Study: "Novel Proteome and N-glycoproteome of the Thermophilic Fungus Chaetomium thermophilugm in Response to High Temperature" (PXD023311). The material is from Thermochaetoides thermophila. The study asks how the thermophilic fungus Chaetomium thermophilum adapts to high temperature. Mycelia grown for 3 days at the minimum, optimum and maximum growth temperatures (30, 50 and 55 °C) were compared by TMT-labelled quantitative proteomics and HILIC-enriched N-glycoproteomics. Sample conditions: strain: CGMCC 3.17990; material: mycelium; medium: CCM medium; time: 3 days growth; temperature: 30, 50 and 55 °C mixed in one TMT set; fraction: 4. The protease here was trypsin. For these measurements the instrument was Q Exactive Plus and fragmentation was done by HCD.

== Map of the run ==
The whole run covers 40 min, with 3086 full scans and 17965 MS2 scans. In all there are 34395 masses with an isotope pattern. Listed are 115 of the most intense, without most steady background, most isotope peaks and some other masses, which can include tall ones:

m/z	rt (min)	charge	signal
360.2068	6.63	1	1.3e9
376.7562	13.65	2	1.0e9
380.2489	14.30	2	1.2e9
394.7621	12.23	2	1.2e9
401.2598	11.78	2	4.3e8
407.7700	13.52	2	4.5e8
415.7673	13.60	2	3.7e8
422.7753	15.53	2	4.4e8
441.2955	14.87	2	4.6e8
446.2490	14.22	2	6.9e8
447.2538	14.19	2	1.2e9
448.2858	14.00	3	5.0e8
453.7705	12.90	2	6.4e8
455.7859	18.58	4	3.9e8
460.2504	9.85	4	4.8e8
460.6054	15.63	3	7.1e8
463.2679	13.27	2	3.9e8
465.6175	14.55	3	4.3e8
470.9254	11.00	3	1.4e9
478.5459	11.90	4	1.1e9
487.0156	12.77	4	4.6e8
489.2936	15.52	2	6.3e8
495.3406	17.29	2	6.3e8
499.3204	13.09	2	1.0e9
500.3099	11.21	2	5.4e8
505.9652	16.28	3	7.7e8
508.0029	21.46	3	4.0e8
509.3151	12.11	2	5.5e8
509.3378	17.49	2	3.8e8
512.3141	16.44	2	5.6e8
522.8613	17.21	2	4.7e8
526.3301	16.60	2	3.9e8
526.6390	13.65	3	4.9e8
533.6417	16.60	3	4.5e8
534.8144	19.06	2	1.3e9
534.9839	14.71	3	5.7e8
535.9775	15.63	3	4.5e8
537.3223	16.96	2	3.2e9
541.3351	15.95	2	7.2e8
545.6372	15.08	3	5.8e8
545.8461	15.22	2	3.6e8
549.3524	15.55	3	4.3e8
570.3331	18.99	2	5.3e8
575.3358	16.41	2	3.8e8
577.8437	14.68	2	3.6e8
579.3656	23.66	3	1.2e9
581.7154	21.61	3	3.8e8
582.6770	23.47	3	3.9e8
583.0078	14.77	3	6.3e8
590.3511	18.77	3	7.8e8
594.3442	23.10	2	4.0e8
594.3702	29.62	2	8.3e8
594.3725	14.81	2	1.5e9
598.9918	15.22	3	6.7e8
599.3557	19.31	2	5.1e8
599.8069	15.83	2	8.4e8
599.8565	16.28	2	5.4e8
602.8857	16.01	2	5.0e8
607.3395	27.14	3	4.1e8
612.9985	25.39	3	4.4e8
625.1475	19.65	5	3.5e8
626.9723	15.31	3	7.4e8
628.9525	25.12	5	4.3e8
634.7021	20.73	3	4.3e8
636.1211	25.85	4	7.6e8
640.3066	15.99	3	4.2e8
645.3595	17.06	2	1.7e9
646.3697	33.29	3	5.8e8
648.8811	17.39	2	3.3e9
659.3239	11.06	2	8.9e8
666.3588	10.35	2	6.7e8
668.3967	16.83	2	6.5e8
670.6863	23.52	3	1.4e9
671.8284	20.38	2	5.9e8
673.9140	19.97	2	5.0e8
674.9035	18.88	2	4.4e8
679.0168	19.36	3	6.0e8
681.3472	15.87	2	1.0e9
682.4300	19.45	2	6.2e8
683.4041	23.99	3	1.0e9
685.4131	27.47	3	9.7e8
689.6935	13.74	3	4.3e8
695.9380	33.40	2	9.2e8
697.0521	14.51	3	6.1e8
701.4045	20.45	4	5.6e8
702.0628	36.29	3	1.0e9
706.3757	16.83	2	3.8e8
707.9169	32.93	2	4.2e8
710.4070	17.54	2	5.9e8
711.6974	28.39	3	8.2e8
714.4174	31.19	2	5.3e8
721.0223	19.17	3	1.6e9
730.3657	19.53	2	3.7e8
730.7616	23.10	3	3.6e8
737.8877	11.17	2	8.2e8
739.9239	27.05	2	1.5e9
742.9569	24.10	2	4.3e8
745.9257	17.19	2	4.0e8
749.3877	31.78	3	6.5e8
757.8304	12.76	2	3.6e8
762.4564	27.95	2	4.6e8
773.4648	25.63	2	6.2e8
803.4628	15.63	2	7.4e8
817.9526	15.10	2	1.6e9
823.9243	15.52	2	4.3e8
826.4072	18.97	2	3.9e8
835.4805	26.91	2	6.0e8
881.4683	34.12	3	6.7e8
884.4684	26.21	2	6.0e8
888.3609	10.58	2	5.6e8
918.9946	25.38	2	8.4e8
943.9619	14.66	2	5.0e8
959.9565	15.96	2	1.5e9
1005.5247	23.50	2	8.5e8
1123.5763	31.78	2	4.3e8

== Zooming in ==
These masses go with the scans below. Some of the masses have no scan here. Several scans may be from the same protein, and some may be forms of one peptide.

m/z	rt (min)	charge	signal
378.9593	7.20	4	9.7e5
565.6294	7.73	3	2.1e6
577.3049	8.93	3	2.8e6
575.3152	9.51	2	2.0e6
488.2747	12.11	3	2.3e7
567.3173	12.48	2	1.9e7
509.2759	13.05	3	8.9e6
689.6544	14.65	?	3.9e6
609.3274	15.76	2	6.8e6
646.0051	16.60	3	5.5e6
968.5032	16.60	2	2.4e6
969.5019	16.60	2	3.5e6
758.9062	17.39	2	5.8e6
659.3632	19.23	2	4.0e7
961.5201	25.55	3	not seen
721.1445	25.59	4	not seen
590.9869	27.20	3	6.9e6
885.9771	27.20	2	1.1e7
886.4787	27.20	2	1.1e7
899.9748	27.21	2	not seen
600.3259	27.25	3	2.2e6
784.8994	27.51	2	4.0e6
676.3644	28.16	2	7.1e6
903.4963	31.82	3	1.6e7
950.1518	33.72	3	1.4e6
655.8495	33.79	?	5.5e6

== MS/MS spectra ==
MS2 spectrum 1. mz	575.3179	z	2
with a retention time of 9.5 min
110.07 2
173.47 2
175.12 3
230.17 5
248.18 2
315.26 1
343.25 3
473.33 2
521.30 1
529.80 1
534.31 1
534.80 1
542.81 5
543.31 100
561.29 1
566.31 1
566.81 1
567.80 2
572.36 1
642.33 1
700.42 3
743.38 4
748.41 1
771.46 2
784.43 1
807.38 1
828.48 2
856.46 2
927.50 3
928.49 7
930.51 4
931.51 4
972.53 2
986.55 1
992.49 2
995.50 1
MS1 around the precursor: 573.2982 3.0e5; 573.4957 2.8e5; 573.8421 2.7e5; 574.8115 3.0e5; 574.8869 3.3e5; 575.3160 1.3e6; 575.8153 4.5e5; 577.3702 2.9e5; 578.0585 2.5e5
Candidates, best first:
1. [TMT6plex]-LTGAQAGM[Oxidation]R	90%
What each peak is:
175.12: y1
230.17: tag ion
315.26: a1
343.25: b1
473.33: a3
543.31: precursor-64^2
566.31: precursor-18^2
566.81: precursor-18^2 13C
572.36: b4
642.33: y7-64
700.42: b5
743.38: y8-64
771.46: b6
807.38: y8
828.48: b7

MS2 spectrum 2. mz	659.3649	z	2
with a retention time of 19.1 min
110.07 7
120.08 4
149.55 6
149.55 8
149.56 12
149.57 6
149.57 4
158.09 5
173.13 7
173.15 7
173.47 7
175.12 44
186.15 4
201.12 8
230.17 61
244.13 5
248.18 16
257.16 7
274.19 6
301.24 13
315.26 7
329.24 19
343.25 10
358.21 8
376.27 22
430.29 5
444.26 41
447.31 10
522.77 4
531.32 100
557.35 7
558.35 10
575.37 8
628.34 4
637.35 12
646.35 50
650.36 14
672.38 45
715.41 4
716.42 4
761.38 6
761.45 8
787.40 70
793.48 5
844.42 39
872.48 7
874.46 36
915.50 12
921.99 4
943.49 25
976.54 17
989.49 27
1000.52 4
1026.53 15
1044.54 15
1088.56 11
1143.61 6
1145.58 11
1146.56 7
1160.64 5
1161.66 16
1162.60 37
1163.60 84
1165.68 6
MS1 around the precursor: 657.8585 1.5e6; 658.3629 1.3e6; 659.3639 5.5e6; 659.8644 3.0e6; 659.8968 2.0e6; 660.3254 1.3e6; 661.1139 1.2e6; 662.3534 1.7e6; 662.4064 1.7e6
Candidates, best first:
1. [TMT6plex]-VDLDDGVTVR	99%
What each peak is:
158.09: y1-17
173.13: internal-VT-28
175.12: y1
201.12: internal-VT
230.17: tag ion
257.16: y2-17
274.19: y2
301.24: a1
329.24: b1
358.21: y3-17
444.26: b2
531.32: y5
557.35: b3
628.34: y6-18
646.35: y6
650.36: precursor-18^2
672.38: b4
761.38: y7
787.40: b5
844.42: b6
874.46: y8
915.50: a7
943.49: b7
989.49: y9
1026.53: b8-18
1044.54: b8
1143.61: b9

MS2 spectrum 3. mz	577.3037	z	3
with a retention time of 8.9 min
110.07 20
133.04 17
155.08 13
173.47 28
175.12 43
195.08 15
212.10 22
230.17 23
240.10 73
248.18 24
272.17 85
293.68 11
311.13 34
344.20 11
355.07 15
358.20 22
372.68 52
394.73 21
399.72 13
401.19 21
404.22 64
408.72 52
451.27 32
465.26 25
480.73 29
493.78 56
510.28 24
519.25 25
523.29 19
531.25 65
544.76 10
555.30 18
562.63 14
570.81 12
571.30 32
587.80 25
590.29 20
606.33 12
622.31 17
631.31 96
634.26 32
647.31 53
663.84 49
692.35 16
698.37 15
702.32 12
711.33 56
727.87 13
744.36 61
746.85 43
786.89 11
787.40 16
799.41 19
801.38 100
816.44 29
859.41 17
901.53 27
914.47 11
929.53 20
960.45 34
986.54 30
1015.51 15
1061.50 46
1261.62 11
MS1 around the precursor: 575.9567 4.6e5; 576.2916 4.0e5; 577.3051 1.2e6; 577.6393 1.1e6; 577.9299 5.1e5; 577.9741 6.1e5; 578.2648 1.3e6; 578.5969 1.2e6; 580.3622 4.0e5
Candidates, best first:
1. [TMT6plex]-RAEETIGPGADGATR	99%
What each peak is:
155.08: internal-GP
175.12: y1
212.10: internal-GPG
230.17: tag ion
293.68: b3^2
358.20: b4^2
372.68: y8^2
399.72: b5-18^2
401.19: y9^2
404.22: y4
408.72: b5^2
465.26: b6^2
493.78: b7^2
519.25: y5
570.81: b9^2
571.30: precursor-18^3
590.29: y6
606.33: b10^2
647.31: y7
663.84: b11^2
692.35: b12^2
698.37: b4-17
727.87: b13^2
744.36: y8
799.41: b5-17
801.38: y9
816.44: b5
901.53: a6
914.47: y10
929.53: b6
986.54: b7
1015.51: y11

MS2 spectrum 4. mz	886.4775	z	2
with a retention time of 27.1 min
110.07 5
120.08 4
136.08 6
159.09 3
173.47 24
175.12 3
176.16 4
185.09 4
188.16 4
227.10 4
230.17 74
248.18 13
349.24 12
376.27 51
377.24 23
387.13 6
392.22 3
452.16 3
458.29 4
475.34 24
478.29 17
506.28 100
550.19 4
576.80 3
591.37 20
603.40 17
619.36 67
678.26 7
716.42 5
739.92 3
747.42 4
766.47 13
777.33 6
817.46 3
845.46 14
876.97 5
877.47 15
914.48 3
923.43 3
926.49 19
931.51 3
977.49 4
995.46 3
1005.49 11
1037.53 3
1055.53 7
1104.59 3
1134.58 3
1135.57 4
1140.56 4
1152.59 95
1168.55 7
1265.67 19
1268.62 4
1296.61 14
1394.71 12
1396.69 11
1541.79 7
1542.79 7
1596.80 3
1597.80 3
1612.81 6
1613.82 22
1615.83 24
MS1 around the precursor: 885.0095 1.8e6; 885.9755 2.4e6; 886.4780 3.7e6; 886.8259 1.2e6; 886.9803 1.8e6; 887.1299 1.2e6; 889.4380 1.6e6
Candidates, best first:
1. [TMT6plex]-FELPEC[Carbamidomethyl]YQVK[TMT6plex] at M+1	99%
What each peak is:
120.08: immonium F
136.08: immonium Y
227.10: internal-PE
230.17: tag ion
349.24: a1
376.27: y1
377.24: b1
387.13: internal-PEC[Carbamidomethyl]
452.16: internal-C[Carbamidomethyl]YQ
475.34: y2
478.29: a2
506.28: b2
550.19: internal-PEC[Carbamidomethyl]Y
576.80: y7^2
591.37: a3
603.40: y3
619.36: b3
678.26: internal-PEC[Carbamidomethyl]YQ
716.42: b4
766.47: y4
777.33: internal-PEC[Carbamidomethyl]YQV
817.46: a5
845.46: b5
876.97: precursor-18^2
877.47: precursor-17^2
926.49: y5
977.49: a6
1005.49: b6
1037.53: y6-18
1055.53: y6
1134.58: y7-18
1135.57: y7-17
1140.56: a7
1152.59: y7
1168.55: b7
1265.67: y8
1268.62: a8
1296.61: b8
1394.71: y9

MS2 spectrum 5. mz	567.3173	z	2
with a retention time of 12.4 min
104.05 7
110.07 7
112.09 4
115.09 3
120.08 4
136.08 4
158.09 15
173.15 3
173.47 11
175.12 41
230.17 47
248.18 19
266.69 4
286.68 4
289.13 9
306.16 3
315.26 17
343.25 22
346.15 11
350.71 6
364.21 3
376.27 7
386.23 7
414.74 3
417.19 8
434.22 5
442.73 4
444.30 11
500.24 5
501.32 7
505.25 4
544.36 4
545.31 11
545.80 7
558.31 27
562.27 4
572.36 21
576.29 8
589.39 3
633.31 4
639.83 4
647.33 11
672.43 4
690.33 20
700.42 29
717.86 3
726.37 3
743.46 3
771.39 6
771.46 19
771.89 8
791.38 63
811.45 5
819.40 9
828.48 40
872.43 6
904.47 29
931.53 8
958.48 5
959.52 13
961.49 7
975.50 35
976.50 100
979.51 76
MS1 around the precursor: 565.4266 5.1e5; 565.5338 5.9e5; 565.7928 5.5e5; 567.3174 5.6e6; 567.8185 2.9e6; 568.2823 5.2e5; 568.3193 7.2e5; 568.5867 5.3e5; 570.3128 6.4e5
Against scan 1, this peptide measures about 16.00 Da lighter. The peaks in common include that scan's b1, b4, b5, b6, b7 and y1. Shifted by that mass: that scan's y8 to 791.38.
Candidates, best first:
1. [TMT6plex]-LTGAQAGMR	99%
What each peak is:
104.05: immonium M
112.09: immonium R-17
158.09: y1-17
175.12: y1
230.17: tag ion
289.13: y2-17
306.16: y2
315.26: a1
343.25: b1
346.15: y3-17
417.19: y4-17
434.22: y4
444.30: b2
501.32: b3
544.36: a4
558.31: precursor-18^2
562.27: y5
572.36: b4
633.31: y6
672.43: a5
690.33: y7
700.42: b5
743.46: a6
771.46: b6
791.38: y8
811.45: b7-17
828.48: b7
931.53: a8
959.52: b8

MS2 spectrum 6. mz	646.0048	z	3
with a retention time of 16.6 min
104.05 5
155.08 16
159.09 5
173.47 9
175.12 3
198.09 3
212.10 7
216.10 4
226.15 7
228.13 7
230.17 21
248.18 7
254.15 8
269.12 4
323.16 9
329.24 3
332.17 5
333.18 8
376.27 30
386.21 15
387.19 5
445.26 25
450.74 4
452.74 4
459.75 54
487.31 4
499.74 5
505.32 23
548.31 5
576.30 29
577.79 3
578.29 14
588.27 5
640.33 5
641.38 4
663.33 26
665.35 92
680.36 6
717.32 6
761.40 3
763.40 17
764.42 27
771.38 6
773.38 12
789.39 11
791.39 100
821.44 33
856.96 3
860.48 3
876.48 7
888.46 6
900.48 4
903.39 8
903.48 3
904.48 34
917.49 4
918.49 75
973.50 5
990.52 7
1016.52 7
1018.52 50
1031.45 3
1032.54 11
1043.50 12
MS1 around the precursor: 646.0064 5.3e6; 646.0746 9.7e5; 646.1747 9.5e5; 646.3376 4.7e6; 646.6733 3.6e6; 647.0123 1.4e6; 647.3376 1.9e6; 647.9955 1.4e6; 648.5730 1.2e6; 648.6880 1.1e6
Candidates, best first:
1. [TMT6plex]-SQMSQINPGVC[Carbamidomethyl]EK[TMT6plex]	99%
What each peak is:
104.05: immonium M
155.08: internal-PG
198.09: internal-SQ-18
212.10: internal-NP
216.10: internal-SQ
228.13: internal-IN
230.17: tag ion
254.15: internal-PGV
269.12: internal-NPG
333.18: y3^2
376.27: y1
445.26: b2
450.74: y6-18^2
459.75: y6^2
487.31: y2-18
505.32: y2
548.31: a3
576.30: b3
640.33: precursor-17^3
663.33: b4
665.35: y3
763.40: a5
764.42: y4
773.38: b5-18
791.39: b5
821.44: y5
876.48: a6
900.48: y6-18
904.48: b6
918.49: y6
990.52: a7
1018.52: b7
1032.54: y7

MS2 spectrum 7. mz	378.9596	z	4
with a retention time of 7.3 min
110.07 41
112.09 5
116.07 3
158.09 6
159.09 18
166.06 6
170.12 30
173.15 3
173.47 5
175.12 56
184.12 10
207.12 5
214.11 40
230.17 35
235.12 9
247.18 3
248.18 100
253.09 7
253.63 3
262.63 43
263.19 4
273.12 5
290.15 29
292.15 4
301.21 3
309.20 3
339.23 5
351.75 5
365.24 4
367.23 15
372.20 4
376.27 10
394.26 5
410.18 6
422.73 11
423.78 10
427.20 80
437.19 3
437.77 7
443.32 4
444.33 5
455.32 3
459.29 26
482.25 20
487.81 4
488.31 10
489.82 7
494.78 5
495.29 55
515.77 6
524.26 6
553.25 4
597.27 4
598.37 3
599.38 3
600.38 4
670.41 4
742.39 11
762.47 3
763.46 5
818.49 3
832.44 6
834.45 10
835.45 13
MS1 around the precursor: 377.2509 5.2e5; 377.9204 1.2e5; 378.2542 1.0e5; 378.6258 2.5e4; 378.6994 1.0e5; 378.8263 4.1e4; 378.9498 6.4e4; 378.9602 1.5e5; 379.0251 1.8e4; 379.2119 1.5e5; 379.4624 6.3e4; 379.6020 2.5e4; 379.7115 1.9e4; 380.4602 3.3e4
Candidates, best first: none found

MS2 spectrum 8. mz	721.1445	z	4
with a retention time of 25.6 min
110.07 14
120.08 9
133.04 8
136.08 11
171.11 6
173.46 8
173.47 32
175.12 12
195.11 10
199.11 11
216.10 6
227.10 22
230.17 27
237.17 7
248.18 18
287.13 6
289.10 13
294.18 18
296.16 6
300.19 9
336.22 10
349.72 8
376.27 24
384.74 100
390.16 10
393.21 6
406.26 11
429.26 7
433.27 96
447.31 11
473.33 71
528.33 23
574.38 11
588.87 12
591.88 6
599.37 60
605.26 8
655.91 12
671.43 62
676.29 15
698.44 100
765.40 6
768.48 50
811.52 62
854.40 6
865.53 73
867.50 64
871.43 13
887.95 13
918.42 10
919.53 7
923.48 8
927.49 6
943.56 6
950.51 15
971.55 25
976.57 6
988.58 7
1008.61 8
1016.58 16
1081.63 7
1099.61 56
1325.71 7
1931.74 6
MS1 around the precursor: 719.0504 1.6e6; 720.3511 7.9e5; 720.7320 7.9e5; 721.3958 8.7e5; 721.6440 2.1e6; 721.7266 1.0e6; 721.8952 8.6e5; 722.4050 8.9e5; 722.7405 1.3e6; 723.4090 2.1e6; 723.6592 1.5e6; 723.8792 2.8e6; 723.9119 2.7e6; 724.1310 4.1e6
Candidates, best first:
1. [TMT6plex]-AQVAVLC[Carbamidomethyl]QPEYSQALEPPPTPK[TMT6plex]	99%
What each peak is:
133.04: immonium C(cam)
136.08: immonium Y
171.11: internal-VA
195.11: internal-PP
199.11: internal-PT
216.10: internal-SQ
227.10: internal-PE
230.17: tag ion
237.17: y2^2
287.13: internal-SQA
289.10: internal-C[Carbamidomethyl]Q
296.16: internal-PPT
336.22: y4^2
376.27: y1
384.74: y5^2
390.16: internal-PEY
393.21: internal-PPPT
429.26: b2
433.27: y6^2
473.33: y2
528.33: b3
574.38: y3
599.37: b4
605.26: internal-PEYSQ
671.43: y4
676.29: internal-PEYSQA
698.44: b5
768.48: y5
811.52: b6
865.53: y6
943.56: a7
971.55: b7
976.57: y7-18
1099.61: b8
1325.71: b10

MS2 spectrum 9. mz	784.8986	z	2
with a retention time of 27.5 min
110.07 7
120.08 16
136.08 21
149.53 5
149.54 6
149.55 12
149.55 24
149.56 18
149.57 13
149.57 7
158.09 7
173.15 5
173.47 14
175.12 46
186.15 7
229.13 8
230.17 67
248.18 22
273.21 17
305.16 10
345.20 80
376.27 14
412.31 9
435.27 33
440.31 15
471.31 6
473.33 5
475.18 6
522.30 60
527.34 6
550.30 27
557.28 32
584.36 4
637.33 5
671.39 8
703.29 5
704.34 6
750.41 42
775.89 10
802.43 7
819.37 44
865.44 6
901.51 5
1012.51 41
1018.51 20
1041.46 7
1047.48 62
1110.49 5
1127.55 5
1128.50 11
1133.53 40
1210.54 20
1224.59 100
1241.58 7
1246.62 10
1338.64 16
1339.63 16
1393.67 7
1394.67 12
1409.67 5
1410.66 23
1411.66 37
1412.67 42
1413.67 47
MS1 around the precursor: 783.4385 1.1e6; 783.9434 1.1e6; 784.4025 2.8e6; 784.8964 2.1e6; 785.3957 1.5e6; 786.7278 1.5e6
Candidates, best first:
1. [TMT6plex]-DPDFDLDYIAR	90%
What each peak is:
120.08: immonium F
136.08: immonium Y
158.09: y1-17
175.12: y1
229.13: y2-17
230.17: tag ion
345.20: b1
475.18: internal-PDFD
522.30: y4
557.28: b3
637.33: y5
703.29: internal-PDFDLD
704.34: b4
750.41: y6
775.89: precursor-18^2
819.37: b5
865.44: y7
1012.51: y8
1047.48: b7
1210.54: b8
1224.59: y10
1394.67: b10

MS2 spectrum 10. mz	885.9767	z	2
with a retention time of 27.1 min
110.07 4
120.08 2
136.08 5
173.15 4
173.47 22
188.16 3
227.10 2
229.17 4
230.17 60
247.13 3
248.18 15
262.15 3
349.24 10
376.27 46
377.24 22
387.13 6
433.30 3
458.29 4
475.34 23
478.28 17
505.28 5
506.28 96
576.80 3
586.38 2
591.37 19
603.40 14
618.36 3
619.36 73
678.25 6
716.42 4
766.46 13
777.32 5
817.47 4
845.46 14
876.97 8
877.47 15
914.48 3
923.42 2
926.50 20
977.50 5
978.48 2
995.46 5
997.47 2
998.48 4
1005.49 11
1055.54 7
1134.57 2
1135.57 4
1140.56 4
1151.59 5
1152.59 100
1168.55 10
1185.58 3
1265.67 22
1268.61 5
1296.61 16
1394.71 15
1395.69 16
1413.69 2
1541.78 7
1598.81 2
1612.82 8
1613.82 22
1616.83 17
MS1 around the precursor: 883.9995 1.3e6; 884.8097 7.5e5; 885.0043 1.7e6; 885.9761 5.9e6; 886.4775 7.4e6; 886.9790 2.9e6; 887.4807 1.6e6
Candidates, best first:
1. [TMT6plex]-FELPEC[Carbamidomethyl]YQVK[TMT6plex]	99%
What each peak is:
120.08: immonium F
136.08: immonium Y
227.10: internal-PE
230.17: tag ion
349.24: a1
376.27: y1
377.24: b1
387.13: internal-PEC[Carbamidomethyl]
475.34: y2
478.28: a2
506.28: b2
576.80: y7^2
586.38: y3-17
591.37: a3
603.40: y3
619.36: b3
678.25: internal-PEC[Carbamidomethyl]YQ
716.42: b4
766.46: y4
777.32: internal-PEC[Carbamidomethyl]YQV
817.47: a5
845.46: b5
876.97: precursor-18^2
877.47: precursor-17^2
926.50: y5
977.50: a6
1005.49: b6
1055.54: y6
1134.57: y7-18
1135.57: y7-17
1140.56: a7
1152.59: y7
1168.55: b7
1265.67: y8
1296.61: b8
1394.71: y9

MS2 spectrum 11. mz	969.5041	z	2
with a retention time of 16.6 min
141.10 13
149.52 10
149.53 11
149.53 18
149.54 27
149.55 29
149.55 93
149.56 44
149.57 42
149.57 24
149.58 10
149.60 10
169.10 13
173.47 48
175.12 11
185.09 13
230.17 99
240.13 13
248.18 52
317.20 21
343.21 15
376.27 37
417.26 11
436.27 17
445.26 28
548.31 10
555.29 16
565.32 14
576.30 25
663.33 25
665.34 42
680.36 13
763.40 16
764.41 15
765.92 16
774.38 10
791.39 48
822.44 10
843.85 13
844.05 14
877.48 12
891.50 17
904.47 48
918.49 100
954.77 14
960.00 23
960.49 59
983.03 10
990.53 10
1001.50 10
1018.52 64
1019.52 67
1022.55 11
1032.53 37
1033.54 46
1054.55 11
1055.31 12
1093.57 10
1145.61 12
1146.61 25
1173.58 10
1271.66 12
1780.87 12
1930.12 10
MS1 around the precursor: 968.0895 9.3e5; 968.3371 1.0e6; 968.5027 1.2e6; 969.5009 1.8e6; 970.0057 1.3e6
Candidates, best first:
1. [TMT6plex]-SQMSQINPGVC[Carbamidomethyl]EK[TMT6plex] at M+2	99%
What each peak is:
230.17: tag ion
317.20: b1
376.27: y1
417.26: a2
445.26: b2
548.31: a3
576.30: b3
663.33: b4
665.34: y3
763.40: a5
764.41: y4
791.39: b5
904.47: b6
918.49: y6
990.53: a7
1018.52: b7
1019.52: b7 13C
1032.53: y7
1033.54: y7 13C
1145.61: y8
1146.61: y8 13C
1271.66: b10

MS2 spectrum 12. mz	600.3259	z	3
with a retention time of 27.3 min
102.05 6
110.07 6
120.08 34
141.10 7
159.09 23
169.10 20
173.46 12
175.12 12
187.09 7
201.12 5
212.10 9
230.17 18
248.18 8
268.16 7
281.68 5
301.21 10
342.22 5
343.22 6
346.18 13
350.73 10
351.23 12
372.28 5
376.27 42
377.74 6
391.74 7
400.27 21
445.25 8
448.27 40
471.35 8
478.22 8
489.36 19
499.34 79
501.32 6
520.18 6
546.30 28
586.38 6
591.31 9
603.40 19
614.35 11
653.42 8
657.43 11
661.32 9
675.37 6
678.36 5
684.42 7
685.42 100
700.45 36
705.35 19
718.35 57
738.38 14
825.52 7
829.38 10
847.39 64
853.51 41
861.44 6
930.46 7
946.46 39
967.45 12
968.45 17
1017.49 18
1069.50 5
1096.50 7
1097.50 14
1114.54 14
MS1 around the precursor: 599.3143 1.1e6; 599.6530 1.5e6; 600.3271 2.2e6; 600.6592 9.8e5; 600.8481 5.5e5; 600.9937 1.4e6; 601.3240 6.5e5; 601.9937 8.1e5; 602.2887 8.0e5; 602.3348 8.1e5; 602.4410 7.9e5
Candidates, best first:
1. [TMT6plex]-GLVWPAVEGDTVGNR	99%
What each peak is:
102.05: immonium E
141.10: internal-PA-28
159.09: immonium W
169.10: internal-PA
175.12: y1
201.12: internal-TV
230.17: tag ion
268.16: internal-PAV
346.18: y3
372.28: a2
400.27: b2
445.25: y4
471.35: a3
499.34: b3
546.30: y5
657.43: a4
661.32: y6
685.42: b4
718.35: y7
825.52: a6
829.38: y8-18
847.39: y8
853.51: b6
946.46: y9
1017.49: y10
1114.54: y11
Probably co-isolated: [TMT6plex]-AFPC[Carbamidomethyl]FDEPNLK[TMT6plex]/3 at m/z 599.32, with y1 376.27, b2 448.27, y2 489.36, y3 603.40, y4 700.45, b4 705.35, b6 967.45, b7 1096.50

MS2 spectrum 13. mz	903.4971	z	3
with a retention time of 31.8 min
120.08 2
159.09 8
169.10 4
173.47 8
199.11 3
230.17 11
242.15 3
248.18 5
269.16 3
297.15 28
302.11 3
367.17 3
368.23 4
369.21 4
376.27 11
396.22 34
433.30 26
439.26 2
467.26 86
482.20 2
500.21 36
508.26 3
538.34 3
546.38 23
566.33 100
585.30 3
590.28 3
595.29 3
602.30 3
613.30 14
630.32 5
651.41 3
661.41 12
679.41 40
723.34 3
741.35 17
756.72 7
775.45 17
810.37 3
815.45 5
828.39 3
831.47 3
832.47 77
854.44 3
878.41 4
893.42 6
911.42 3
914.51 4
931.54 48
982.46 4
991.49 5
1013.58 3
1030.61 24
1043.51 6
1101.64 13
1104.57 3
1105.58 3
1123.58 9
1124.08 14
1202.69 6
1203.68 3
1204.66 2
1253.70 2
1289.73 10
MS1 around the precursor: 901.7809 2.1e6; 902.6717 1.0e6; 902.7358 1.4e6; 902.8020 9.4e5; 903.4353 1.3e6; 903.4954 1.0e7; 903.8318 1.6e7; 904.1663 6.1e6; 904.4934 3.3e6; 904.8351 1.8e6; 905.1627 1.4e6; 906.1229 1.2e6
Candidates, best first: unassigned

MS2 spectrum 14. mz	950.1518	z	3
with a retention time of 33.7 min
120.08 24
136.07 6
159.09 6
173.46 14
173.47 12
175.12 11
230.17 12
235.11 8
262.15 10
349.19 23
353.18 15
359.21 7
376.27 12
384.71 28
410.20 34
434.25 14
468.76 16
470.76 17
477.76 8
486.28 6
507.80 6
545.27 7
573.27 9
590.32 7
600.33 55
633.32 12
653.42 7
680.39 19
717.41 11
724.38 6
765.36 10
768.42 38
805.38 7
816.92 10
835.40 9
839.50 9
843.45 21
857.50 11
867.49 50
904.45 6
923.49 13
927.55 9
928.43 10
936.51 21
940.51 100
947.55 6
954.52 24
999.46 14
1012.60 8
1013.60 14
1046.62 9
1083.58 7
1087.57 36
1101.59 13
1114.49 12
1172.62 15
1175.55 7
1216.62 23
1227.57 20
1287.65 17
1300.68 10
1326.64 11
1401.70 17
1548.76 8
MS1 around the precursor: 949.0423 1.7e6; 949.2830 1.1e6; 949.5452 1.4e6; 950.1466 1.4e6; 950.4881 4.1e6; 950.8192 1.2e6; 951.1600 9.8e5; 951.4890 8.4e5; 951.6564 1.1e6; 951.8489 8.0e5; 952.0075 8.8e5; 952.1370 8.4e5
Candidates, best first:
1. [TMT6plex]-AANNPAVSFAQFNAEFPPISELER	99%
What each peak is:
120.08: immonium F
175.12: y1
230.17: tag ion
235.11: internal-SF
470.76: y8^2
486.28: b3
600.33: b4
633.32: y5
768.42: b6
839.50: a7
843.45: y7
867.49: b7
923.49: y8-17
936.51: b8-18
940.51: y8
954.52: b8
1083.58: b9-18
1087.57: y9
1101.59: b9
1172.62: b10
1216.62: y10
1287.65: y11
1300.68: b11
1401.70: y12
1548.76: y13

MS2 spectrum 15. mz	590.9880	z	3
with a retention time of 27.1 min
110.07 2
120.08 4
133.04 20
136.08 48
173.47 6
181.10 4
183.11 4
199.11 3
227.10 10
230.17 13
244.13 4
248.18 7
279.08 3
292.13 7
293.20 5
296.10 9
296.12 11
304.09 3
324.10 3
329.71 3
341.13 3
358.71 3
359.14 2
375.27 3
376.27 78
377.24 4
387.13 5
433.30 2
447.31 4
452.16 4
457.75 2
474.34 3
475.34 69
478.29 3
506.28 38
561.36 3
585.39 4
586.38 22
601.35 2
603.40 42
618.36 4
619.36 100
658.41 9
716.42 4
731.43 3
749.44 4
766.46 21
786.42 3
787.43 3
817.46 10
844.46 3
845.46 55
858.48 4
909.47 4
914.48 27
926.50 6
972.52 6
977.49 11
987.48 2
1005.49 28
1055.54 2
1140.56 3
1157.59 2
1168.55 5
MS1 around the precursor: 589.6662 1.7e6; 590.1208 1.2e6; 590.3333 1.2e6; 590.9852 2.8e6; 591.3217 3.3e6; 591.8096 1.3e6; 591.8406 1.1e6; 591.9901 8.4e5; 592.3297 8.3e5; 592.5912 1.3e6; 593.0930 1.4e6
The same neutral mass as scan 10, in a different charge state and at about the same time. Shared peaks include that scan's b6, b7, y1, y2, y3, y4, y5 and y6.
Candidates, best first:
1. [TMT6plex]-FELPEC[Carbamidomethyl]YQVK[TMT6plex]	99%
What each peak is:
120.08: immonium F
133.04: immonium C(cam)
136.08: immonium Y
199.11: internal-PE-28
227.10: internal-PE
230.17: tag ion
292.13: internal-YQ
296.10: internal-C[Carbamidomethyl]Y-28
324.10: internal-C[Carbamidomethyl]Y
376.27: y1
377.24: b1
387.13: internal-PEC[Carbamidomethyl]
452.16: internal-C[Carbamidomethyl]YQ
475.34: y2
478.29: a2
506.28: b2
585.39: y3-18
586.38: y3-17
601.35: b3-18
603.40: y3
619.36: b3
716.42: b4
749.44: y4-17
766.46: y4
817.46: a5
845.46: b5
909.47: y5-17
926.50: y5
977.49: a6
987.48: b6-18
1005.49: b6
1055.54: y6
1140.56: a7
1168.55: b7

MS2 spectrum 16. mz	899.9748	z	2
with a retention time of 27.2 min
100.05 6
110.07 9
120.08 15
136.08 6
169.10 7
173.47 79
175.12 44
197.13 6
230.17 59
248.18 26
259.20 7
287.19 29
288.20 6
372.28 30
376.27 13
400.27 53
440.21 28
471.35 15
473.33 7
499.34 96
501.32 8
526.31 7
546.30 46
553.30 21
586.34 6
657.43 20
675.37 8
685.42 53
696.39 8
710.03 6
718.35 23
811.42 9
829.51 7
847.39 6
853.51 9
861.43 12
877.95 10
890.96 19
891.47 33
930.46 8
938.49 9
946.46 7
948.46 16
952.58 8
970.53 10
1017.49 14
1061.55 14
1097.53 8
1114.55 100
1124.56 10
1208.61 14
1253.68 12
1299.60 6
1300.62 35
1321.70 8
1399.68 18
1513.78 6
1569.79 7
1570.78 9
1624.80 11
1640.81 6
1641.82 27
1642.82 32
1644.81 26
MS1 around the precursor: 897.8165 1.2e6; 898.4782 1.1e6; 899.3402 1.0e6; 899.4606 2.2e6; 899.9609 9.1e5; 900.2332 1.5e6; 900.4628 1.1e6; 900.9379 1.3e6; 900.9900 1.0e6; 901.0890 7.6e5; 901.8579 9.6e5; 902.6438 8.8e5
The same neutral mass as scan 12, at another charge and at about the same time. Recurring here: scan 12's b6, y1, y5, y7, y8, y9, y10 and y11.
Candidates, best first:
1. [TMT6plex]-GLVWPAVEGDTVGNR	90%
What each peak is:
169.10: internal-PA
175.12: y1
230.17: tag ion
259.20: a1
287.19: b1
372.28: a2
400.27: b2
471.35: a3
499.34: b3
546.30: y5
657.43: a4
685.42: b4
718.35: y7
847.39: y8
853.51: b6
891.47: precursor-17^2
946.46: y9
952.58: b7
1017.49: y10
1097.53: y11-17
1114.55: y11
1253.68: b10
1300.62: y12
1399.68: y13

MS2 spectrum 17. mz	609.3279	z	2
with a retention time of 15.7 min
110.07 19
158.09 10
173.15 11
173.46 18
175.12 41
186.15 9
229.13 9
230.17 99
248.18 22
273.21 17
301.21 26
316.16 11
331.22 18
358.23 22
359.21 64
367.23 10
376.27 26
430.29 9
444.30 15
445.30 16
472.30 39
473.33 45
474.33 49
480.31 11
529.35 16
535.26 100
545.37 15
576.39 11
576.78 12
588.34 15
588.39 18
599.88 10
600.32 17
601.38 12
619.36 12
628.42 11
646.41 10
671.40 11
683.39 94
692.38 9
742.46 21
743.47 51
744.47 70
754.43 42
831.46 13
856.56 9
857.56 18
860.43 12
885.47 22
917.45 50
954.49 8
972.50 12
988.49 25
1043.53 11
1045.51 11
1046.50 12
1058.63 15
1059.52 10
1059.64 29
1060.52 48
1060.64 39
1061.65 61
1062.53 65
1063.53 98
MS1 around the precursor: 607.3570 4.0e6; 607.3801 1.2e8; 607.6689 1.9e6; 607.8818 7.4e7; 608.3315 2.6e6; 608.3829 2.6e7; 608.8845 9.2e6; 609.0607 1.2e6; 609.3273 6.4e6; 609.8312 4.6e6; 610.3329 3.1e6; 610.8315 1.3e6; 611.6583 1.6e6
Candidates, best first:
1. [TMT6plex]-AGPIDAMSAR	99%
What each peak is:
158.09: y1-17
175.12: y1
229.13: y2-17
230.17: tag ion
273.21: a1
301.21: b1
316.16: y3-17
358.23: b2
535.26: y5
600.32: precursor-18^2
683.39: b5
754.43: b6
860.43: y8
885.47: b7
917.45: y9
954.49: b8-18
972.50: b8
1043.53: b9

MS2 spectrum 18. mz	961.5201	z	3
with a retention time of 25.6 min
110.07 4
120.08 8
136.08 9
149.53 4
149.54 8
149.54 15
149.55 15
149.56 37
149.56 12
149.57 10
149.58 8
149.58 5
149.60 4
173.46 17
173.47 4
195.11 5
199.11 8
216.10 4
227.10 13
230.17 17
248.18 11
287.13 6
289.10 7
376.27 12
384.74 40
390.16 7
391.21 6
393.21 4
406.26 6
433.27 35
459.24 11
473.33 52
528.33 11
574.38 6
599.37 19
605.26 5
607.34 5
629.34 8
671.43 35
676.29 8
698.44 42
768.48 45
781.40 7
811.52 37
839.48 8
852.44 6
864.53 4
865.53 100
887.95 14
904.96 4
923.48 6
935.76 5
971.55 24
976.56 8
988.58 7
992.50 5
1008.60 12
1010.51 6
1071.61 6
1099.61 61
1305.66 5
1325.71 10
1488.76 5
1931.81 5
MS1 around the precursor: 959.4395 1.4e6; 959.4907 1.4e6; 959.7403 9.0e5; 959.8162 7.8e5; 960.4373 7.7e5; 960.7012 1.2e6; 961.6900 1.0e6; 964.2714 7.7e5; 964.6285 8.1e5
Candidates, best first:
1. [TMT6plex]-AQVAVLC[Carbamidomethyl]QPEYSQALEPPPTPK[TMT6plex] at M+1	99%
What each peak is:
136.08: immonium Y
195.11: internal-PP
199.11: internal-PT
216.10: internal-SQ
227.10: internal-PE
230.17: tag ion
287.13: internal-SQA
289.10: internal-C[Carbamidomethyl]Q
376.27: y1
384.74: y5^2
390.16: internal-PEY
393.21: internal-PPPT
433.27: y6^2
473.33: y2
528.33: b3
574.38: y3
599.37: b4
605.26: internal-PEYSQ
671.43: y4
676.29: internal-PEYSQA
698.44: b5
768.48: y5
811.52: b6
865.53: y6
971.55: b7
976.56: y7-18
1071.61: a8
1099.61: b8
1325.71: b10
1488.76: b11

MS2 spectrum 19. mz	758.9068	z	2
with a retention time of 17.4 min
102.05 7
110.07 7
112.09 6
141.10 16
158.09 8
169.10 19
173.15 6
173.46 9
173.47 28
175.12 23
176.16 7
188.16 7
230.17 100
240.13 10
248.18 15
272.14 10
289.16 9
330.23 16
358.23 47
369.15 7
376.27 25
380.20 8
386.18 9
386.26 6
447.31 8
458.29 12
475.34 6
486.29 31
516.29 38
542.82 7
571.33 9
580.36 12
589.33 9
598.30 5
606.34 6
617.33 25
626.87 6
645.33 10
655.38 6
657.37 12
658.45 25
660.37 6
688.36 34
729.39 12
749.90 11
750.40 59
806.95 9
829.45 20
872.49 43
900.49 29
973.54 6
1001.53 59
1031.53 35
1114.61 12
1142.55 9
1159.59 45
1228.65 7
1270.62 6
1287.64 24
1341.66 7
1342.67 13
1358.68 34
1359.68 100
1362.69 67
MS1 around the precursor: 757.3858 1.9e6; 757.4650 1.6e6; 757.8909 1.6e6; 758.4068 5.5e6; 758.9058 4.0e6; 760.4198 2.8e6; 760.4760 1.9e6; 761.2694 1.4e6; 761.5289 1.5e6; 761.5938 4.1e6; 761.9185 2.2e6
Candidates, best first:
1. [TMT6plex]-QQMAAIELNNR	99%
What each peak is:
102.05: immonium E
112.09: immonium R-17
158.09: y1-17
175.12: y1
230.17: tag ion
272.14: y2-17
289.16: y2
330.23: a1
358.23: b1
386.18: y3-17
458.29: a2
486.29: b2
516.29: y4
589.33: a3
617.33: b3
645.33: y5
660.37: a4
688.36: b4
749.90: precursor-18^2
750.40: precursor-17^2
829.45: y7
872.49: b6
900.49: y8
973.54: a7
1001.53: b7
1031.53: y9
1114.61: b8
1142.55: y10-17
1159.59: y10
1228.65: b9

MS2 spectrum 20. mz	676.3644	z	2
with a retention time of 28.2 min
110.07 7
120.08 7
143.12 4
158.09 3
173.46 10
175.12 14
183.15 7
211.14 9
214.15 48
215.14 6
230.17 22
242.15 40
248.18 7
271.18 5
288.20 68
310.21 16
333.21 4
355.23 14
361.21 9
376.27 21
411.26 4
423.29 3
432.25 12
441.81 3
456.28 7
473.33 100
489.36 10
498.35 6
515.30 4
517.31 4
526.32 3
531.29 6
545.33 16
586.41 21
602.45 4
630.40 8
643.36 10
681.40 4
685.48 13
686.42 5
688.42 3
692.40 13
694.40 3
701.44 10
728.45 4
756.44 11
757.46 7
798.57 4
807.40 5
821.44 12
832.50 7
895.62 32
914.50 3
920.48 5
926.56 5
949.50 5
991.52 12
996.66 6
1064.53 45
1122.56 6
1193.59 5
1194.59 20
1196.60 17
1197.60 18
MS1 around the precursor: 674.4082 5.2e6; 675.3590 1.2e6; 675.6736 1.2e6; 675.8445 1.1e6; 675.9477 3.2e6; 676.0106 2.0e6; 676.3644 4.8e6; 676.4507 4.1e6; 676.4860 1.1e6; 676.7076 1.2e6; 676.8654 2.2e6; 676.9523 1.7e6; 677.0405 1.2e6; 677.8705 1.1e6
Candidates, best first:
1. [TMT6plex]-MALFEQDLR	99%
What each peak is:
120.08: immonium F
158.09: y1-17
175.12: y1
230.17: tag ion
271.18: y2-17
288.20: y2
333.21: a1
361.21: b1
432.25: b2
531.29: y4
545.33: b3
692.40: b4
807.40: y6
821.44: b5
920.48: y7
949.50: b6
991.52: y8
1064.53: b7

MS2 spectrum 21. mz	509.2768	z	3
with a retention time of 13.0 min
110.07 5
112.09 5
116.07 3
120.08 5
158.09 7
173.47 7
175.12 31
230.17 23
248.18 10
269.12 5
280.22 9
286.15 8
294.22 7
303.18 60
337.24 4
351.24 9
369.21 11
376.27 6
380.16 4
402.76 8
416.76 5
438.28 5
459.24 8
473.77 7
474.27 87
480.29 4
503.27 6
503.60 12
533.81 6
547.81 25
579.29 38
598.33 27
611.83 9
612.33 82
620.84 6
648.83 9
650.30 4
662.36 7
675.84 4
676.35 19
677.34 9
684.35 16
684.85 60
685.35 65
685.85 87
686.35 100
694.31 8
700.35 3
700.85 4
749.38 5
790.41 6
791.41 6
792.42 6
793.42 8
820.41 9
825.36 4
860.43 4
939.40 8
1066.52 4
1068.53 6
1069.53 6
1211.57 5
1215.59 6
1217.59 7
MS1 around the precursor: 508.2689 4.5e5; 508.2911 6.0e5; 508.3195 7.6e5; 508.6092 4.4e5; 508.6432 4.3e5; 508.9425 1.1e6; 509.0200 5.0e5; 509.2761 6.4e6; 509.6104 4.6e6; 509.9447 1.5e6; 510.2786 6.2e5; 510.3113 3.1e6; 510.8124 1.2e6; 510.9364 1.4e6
Candidates, best first:
1. [TMT6plex]-K[TMT6plex]NMDFEQR	99%
What each peak is:
112.09: immonium R-17
120.08: immonium F
158.09: y1-17
175.12: y1
230.17: tag ion
286.15: y2-17
294.22: b1^2
303.18: y2
351.24: b2^2
416.76: b3^2
474.27: b4^2
503.27: precursor-18^3
503.60: precursor-17^3
547.81: b5^2
579.29: y4
612.33: b6^2
676.35: b7^2
694.31: y5
825.36: y6
939.40: y7

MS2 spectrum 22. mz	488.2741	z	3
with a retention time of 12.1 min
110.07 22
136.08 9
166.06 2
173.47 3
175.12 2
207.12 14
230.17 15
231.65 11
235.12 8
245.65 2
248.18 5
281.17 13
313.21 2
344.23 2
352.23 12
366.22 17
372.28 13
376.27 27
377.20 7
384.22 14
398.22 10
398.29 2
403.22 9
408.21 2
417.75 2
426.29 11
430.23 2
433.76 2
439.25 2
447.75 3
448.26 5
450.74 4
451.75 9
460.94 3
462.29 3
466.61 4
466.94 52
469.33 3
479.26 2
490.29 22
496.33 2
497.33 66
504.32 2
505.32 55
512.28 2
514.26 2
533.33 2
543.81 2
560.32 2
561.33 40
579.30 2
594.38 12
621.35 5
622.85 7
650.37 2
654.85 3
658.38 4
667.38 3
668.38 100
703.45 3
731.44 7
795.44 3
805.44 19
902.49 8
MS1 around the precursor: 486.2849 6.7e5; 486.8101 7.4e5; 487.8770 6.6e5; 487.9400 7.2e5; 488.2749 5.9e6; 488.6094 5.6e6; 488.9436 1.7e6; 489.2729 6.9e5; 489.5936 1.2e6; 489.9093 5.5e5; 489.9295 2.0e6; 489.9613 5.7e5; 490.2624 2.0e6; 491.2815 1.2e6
Candidates, best first:
1. [TMT6plex]-M[Oxidation]IAPHYEK[TMT6plex]	99%
What each peak is:
110.07: immonium H
136.08: immonium Y
207.12: internal-PH-28
230.17: tag ion
235.12: internal-PH
376.27: y1
377.20: b1
398.22: b5^2
403.22: y4^2
426.29: b2-64
451.75: y5^2
462.29: a2
466.94: precursor-64^3
490.29: b2
497.33: b3-64
505.32: y2
533.33: a3
543.81: y7^2
561.33: b3
594.38: b4-64
650.37: y3-18
658.38: b4
668.38: y3
731.44: b5-64
795.44: b5
805.44: y4
902.49: y5

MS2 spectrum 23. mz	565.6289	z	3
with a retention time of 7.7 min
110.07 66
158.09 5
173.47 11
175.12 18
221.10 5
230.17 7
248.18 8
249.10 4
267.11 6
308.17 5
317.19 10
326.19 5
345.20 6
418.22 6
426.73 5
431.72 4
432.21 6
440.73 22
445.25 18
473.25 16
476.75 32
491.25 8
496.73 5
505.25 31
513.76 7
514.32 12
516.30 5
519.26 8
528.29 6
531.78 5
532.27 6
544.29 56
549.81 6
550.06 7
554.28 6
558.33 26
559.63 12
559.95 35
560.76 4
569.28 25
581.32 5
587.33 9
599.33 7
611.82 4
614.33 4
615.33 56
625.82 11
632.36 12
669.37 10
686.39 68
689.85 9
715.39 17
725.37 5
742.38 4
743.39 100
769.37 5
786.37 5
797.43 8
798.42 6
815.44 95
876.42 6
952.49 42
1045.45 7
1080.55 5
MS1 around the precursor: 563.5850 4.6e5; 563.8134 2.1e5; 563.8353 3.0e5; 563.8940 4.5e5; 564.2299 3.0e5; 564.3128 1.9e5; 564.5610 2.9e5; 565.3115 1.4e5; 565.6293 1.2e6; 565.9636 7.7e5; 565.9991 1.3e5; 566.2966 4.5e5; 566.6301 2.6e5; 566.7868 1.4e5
Candidates, best first:
1. [TMT6plex]-DGAAAQHEQLQAAR	99%
What each peak is:
110.07: immonium H
158.09: y1-17
175.12: y1
230.17: tag ion
249.10: internal-HE-18
267.11: internal-HE
317.19: y3
345.20: b1
431.72: b7-18^2
432.21: b7-17^2
440.73: b7^2
445.25: y4
473.25: b3
476.75: y8^2
496.73: b8-17^2
505.25: b8^2
516.30: a4
531.78: y9-18^2
532.27: y9-17^2
544.29: b4
558.33: y5
559.63: precursor-18^3
559.95: precursor-17^3
560.76: b9-17^2
569.28: b9^2
587.33: a5
611.82: y11^2
615.33: b5
625.82: b10^2
669.37: y6-17
686.39: y6
689.85: b11^2
715.39: a6
725.37: b12^2
743.39: b6
797.43: y7-18
798.42: y7-17
815.44: y7
952.49: y8
1080.55: y9

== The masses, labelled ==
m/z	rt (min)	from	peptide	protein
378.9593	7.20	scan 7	no label	-
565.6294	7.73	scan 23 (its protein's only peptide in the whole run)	[TMT6plex]-DGAAAQHEQLQAAR	Uncharacterized protein (G0RYZ5) (rests on one peptide)
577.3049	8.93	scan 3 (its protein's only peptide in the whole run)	[TMT6plex]-RAEETIGPGADGATR	Kinesin-like protein KIP2 (G0SCQ9) (rests on one peptide)
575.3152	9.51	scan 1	[TMT6plex]-LTGAQAGM[Oxidation]R	NOT2/NOT3/NOT5 C-terminal domain-containing protein (G0S5I2)
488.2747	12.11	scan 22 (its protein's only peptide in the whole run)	[TMT6plex]-M[Oxidation]IAPHYEK[TMT6plex]	Thioredoxin domain-containing protein (G0SFT6) (rests on one peptide)
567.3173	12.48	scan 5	[TMT6plex]-LTGAQAGMR	NOT2/NOT3/NOT5 C-terminal domain-containing protein (G0S5I2)
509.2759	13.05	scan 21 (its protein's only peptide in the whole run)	[TMT6plex]-K[TMT6plex]NMDFEQR	TRAM, LAG1 and CLN8 domain-containing protein (G0RZK4) (rests on one peptide)
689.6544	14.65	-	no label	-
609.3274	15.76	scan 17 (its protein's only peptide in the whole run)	[TMT6plex]-AGPIDAMSAR	Uncharacterized protein (G0S439) (rests on one peptide)
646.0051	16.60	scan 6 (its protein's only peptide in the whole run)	[TMT6plex]-SQMSQINPGVC[Carbamidomethyl]EK[TMT6plex]	6-phosphofructo-2-kinase/fructose-2, 6-bisphosphatase-like protein (G0S7S1) (rests on one peptide)
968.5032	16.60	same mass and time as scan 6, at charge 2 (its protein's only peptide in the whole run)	[TMT6plex]-SQMSQINPGVC[Carbamidomethyl]EK[TMT6plex]	6-phosphofructo-2-kinase/fructose-2, 6-bisphosphatase-like protein (G0S7S1) (rests on one peptide)
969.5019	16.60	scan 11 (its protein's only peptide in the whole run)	[TMT6plex]-SQMSQINPGVC[Carbamidomethyl]EK[TMT6plex] at M+2	6-phosphofructo-2-kinase/fructose-2, 6-bisphosphatase-like protein (G0S7S1) (rests on one peptide)
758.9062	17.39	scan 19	[TMT6plex]-QQMAAIELNNR	NOT2/NOT3/NOT5 C-terminal domain-containing protein (G0S5I2)
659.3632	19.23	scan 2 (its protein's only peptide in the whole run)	[TMT6plex]-VDLDDGVTVR	Putative UPF0619 GPI-anchored membrane protein (G0SFW3) (rests on one peptide)
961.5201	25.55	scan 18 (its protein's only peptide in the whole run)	[TMT6plex]-AQVAVLC[Carbamidomethyl]QPEYSQALEPPPTPK[TMT6plex] at M+1	Putative mitochondrial fusion protein (G0S5P5) (rests on one peptide)
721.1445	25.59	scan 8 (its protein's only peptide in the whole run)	[TMT6plex]-AQVAVLC[Carbamidomethyl]QPEYSQALEPPPTPK[TMT6plex]	Putative mitochondrial fusion protein (G0S5P5) (rests on one peptide)
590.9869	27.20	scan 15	[TMT6plex]-FELPEC[Carbamidomethyl]YQVK[TMT6plex]	NOT2/NOT3/NOT5 C-terminal domain-containing protein (G0S5I2)
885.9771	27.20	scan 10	[TMT6plex]-FELPEC[Carbamidomethyl]YQVK[TMT6plex]	NOT2/NOT3/NOT5 C-terminal domain-containing protein (G0S5I2)
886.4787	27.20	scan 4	[TMT6plex]-FELPEC[Carbamidomethyl]YQVK[TMT6plex] at M+1	NOT2/NOT3/NOT5 C-terminal domain-containing protein (G0S5I2)
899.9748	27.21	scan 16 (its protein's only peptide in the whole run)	[TMT6plex]-GLVWPAVEGDTVGNR	Uncharacterized protein (G0S1Z9) (rests on one peptide)
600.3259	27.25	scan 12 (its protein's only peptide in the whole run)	[TMT6plex]-GLVWPAVEGDTVGNR	Uncharacterized protein (G0S1Z9) (rests on one peptide)
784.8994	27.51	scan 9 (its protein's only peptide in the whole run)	[TMT6plex]-DPDFDLDYIAR	Membrane-spanning ATPase-like protein (G0S654) (rests on one peptide)
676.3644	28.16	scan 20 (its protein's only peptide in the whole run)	[TMT6plex]-MALFEQDLR	Uncharacterized protein (G0S6J9) (rests on one peptide)
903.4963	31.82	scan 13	no label	-
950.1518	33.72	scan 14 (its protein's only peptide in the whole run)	[TMT6plex]-AANNPAVSFAQFNAEFPPISELER	Putative calcium ion binding protein (G0S1Y0) (rests on one peptide)
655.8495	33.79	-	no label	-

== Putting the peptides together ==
- Scans 1, 4, 5, 10, 15 and 19: 3 peptides of NOT2/NOT3/NOT5 C-terminal domain-containing protein (CTHT_0033050, G0S5I2, Chaetomium thermophilum). These scans cover residues 38-46, 251-260 and 290-300 of its 367 residues.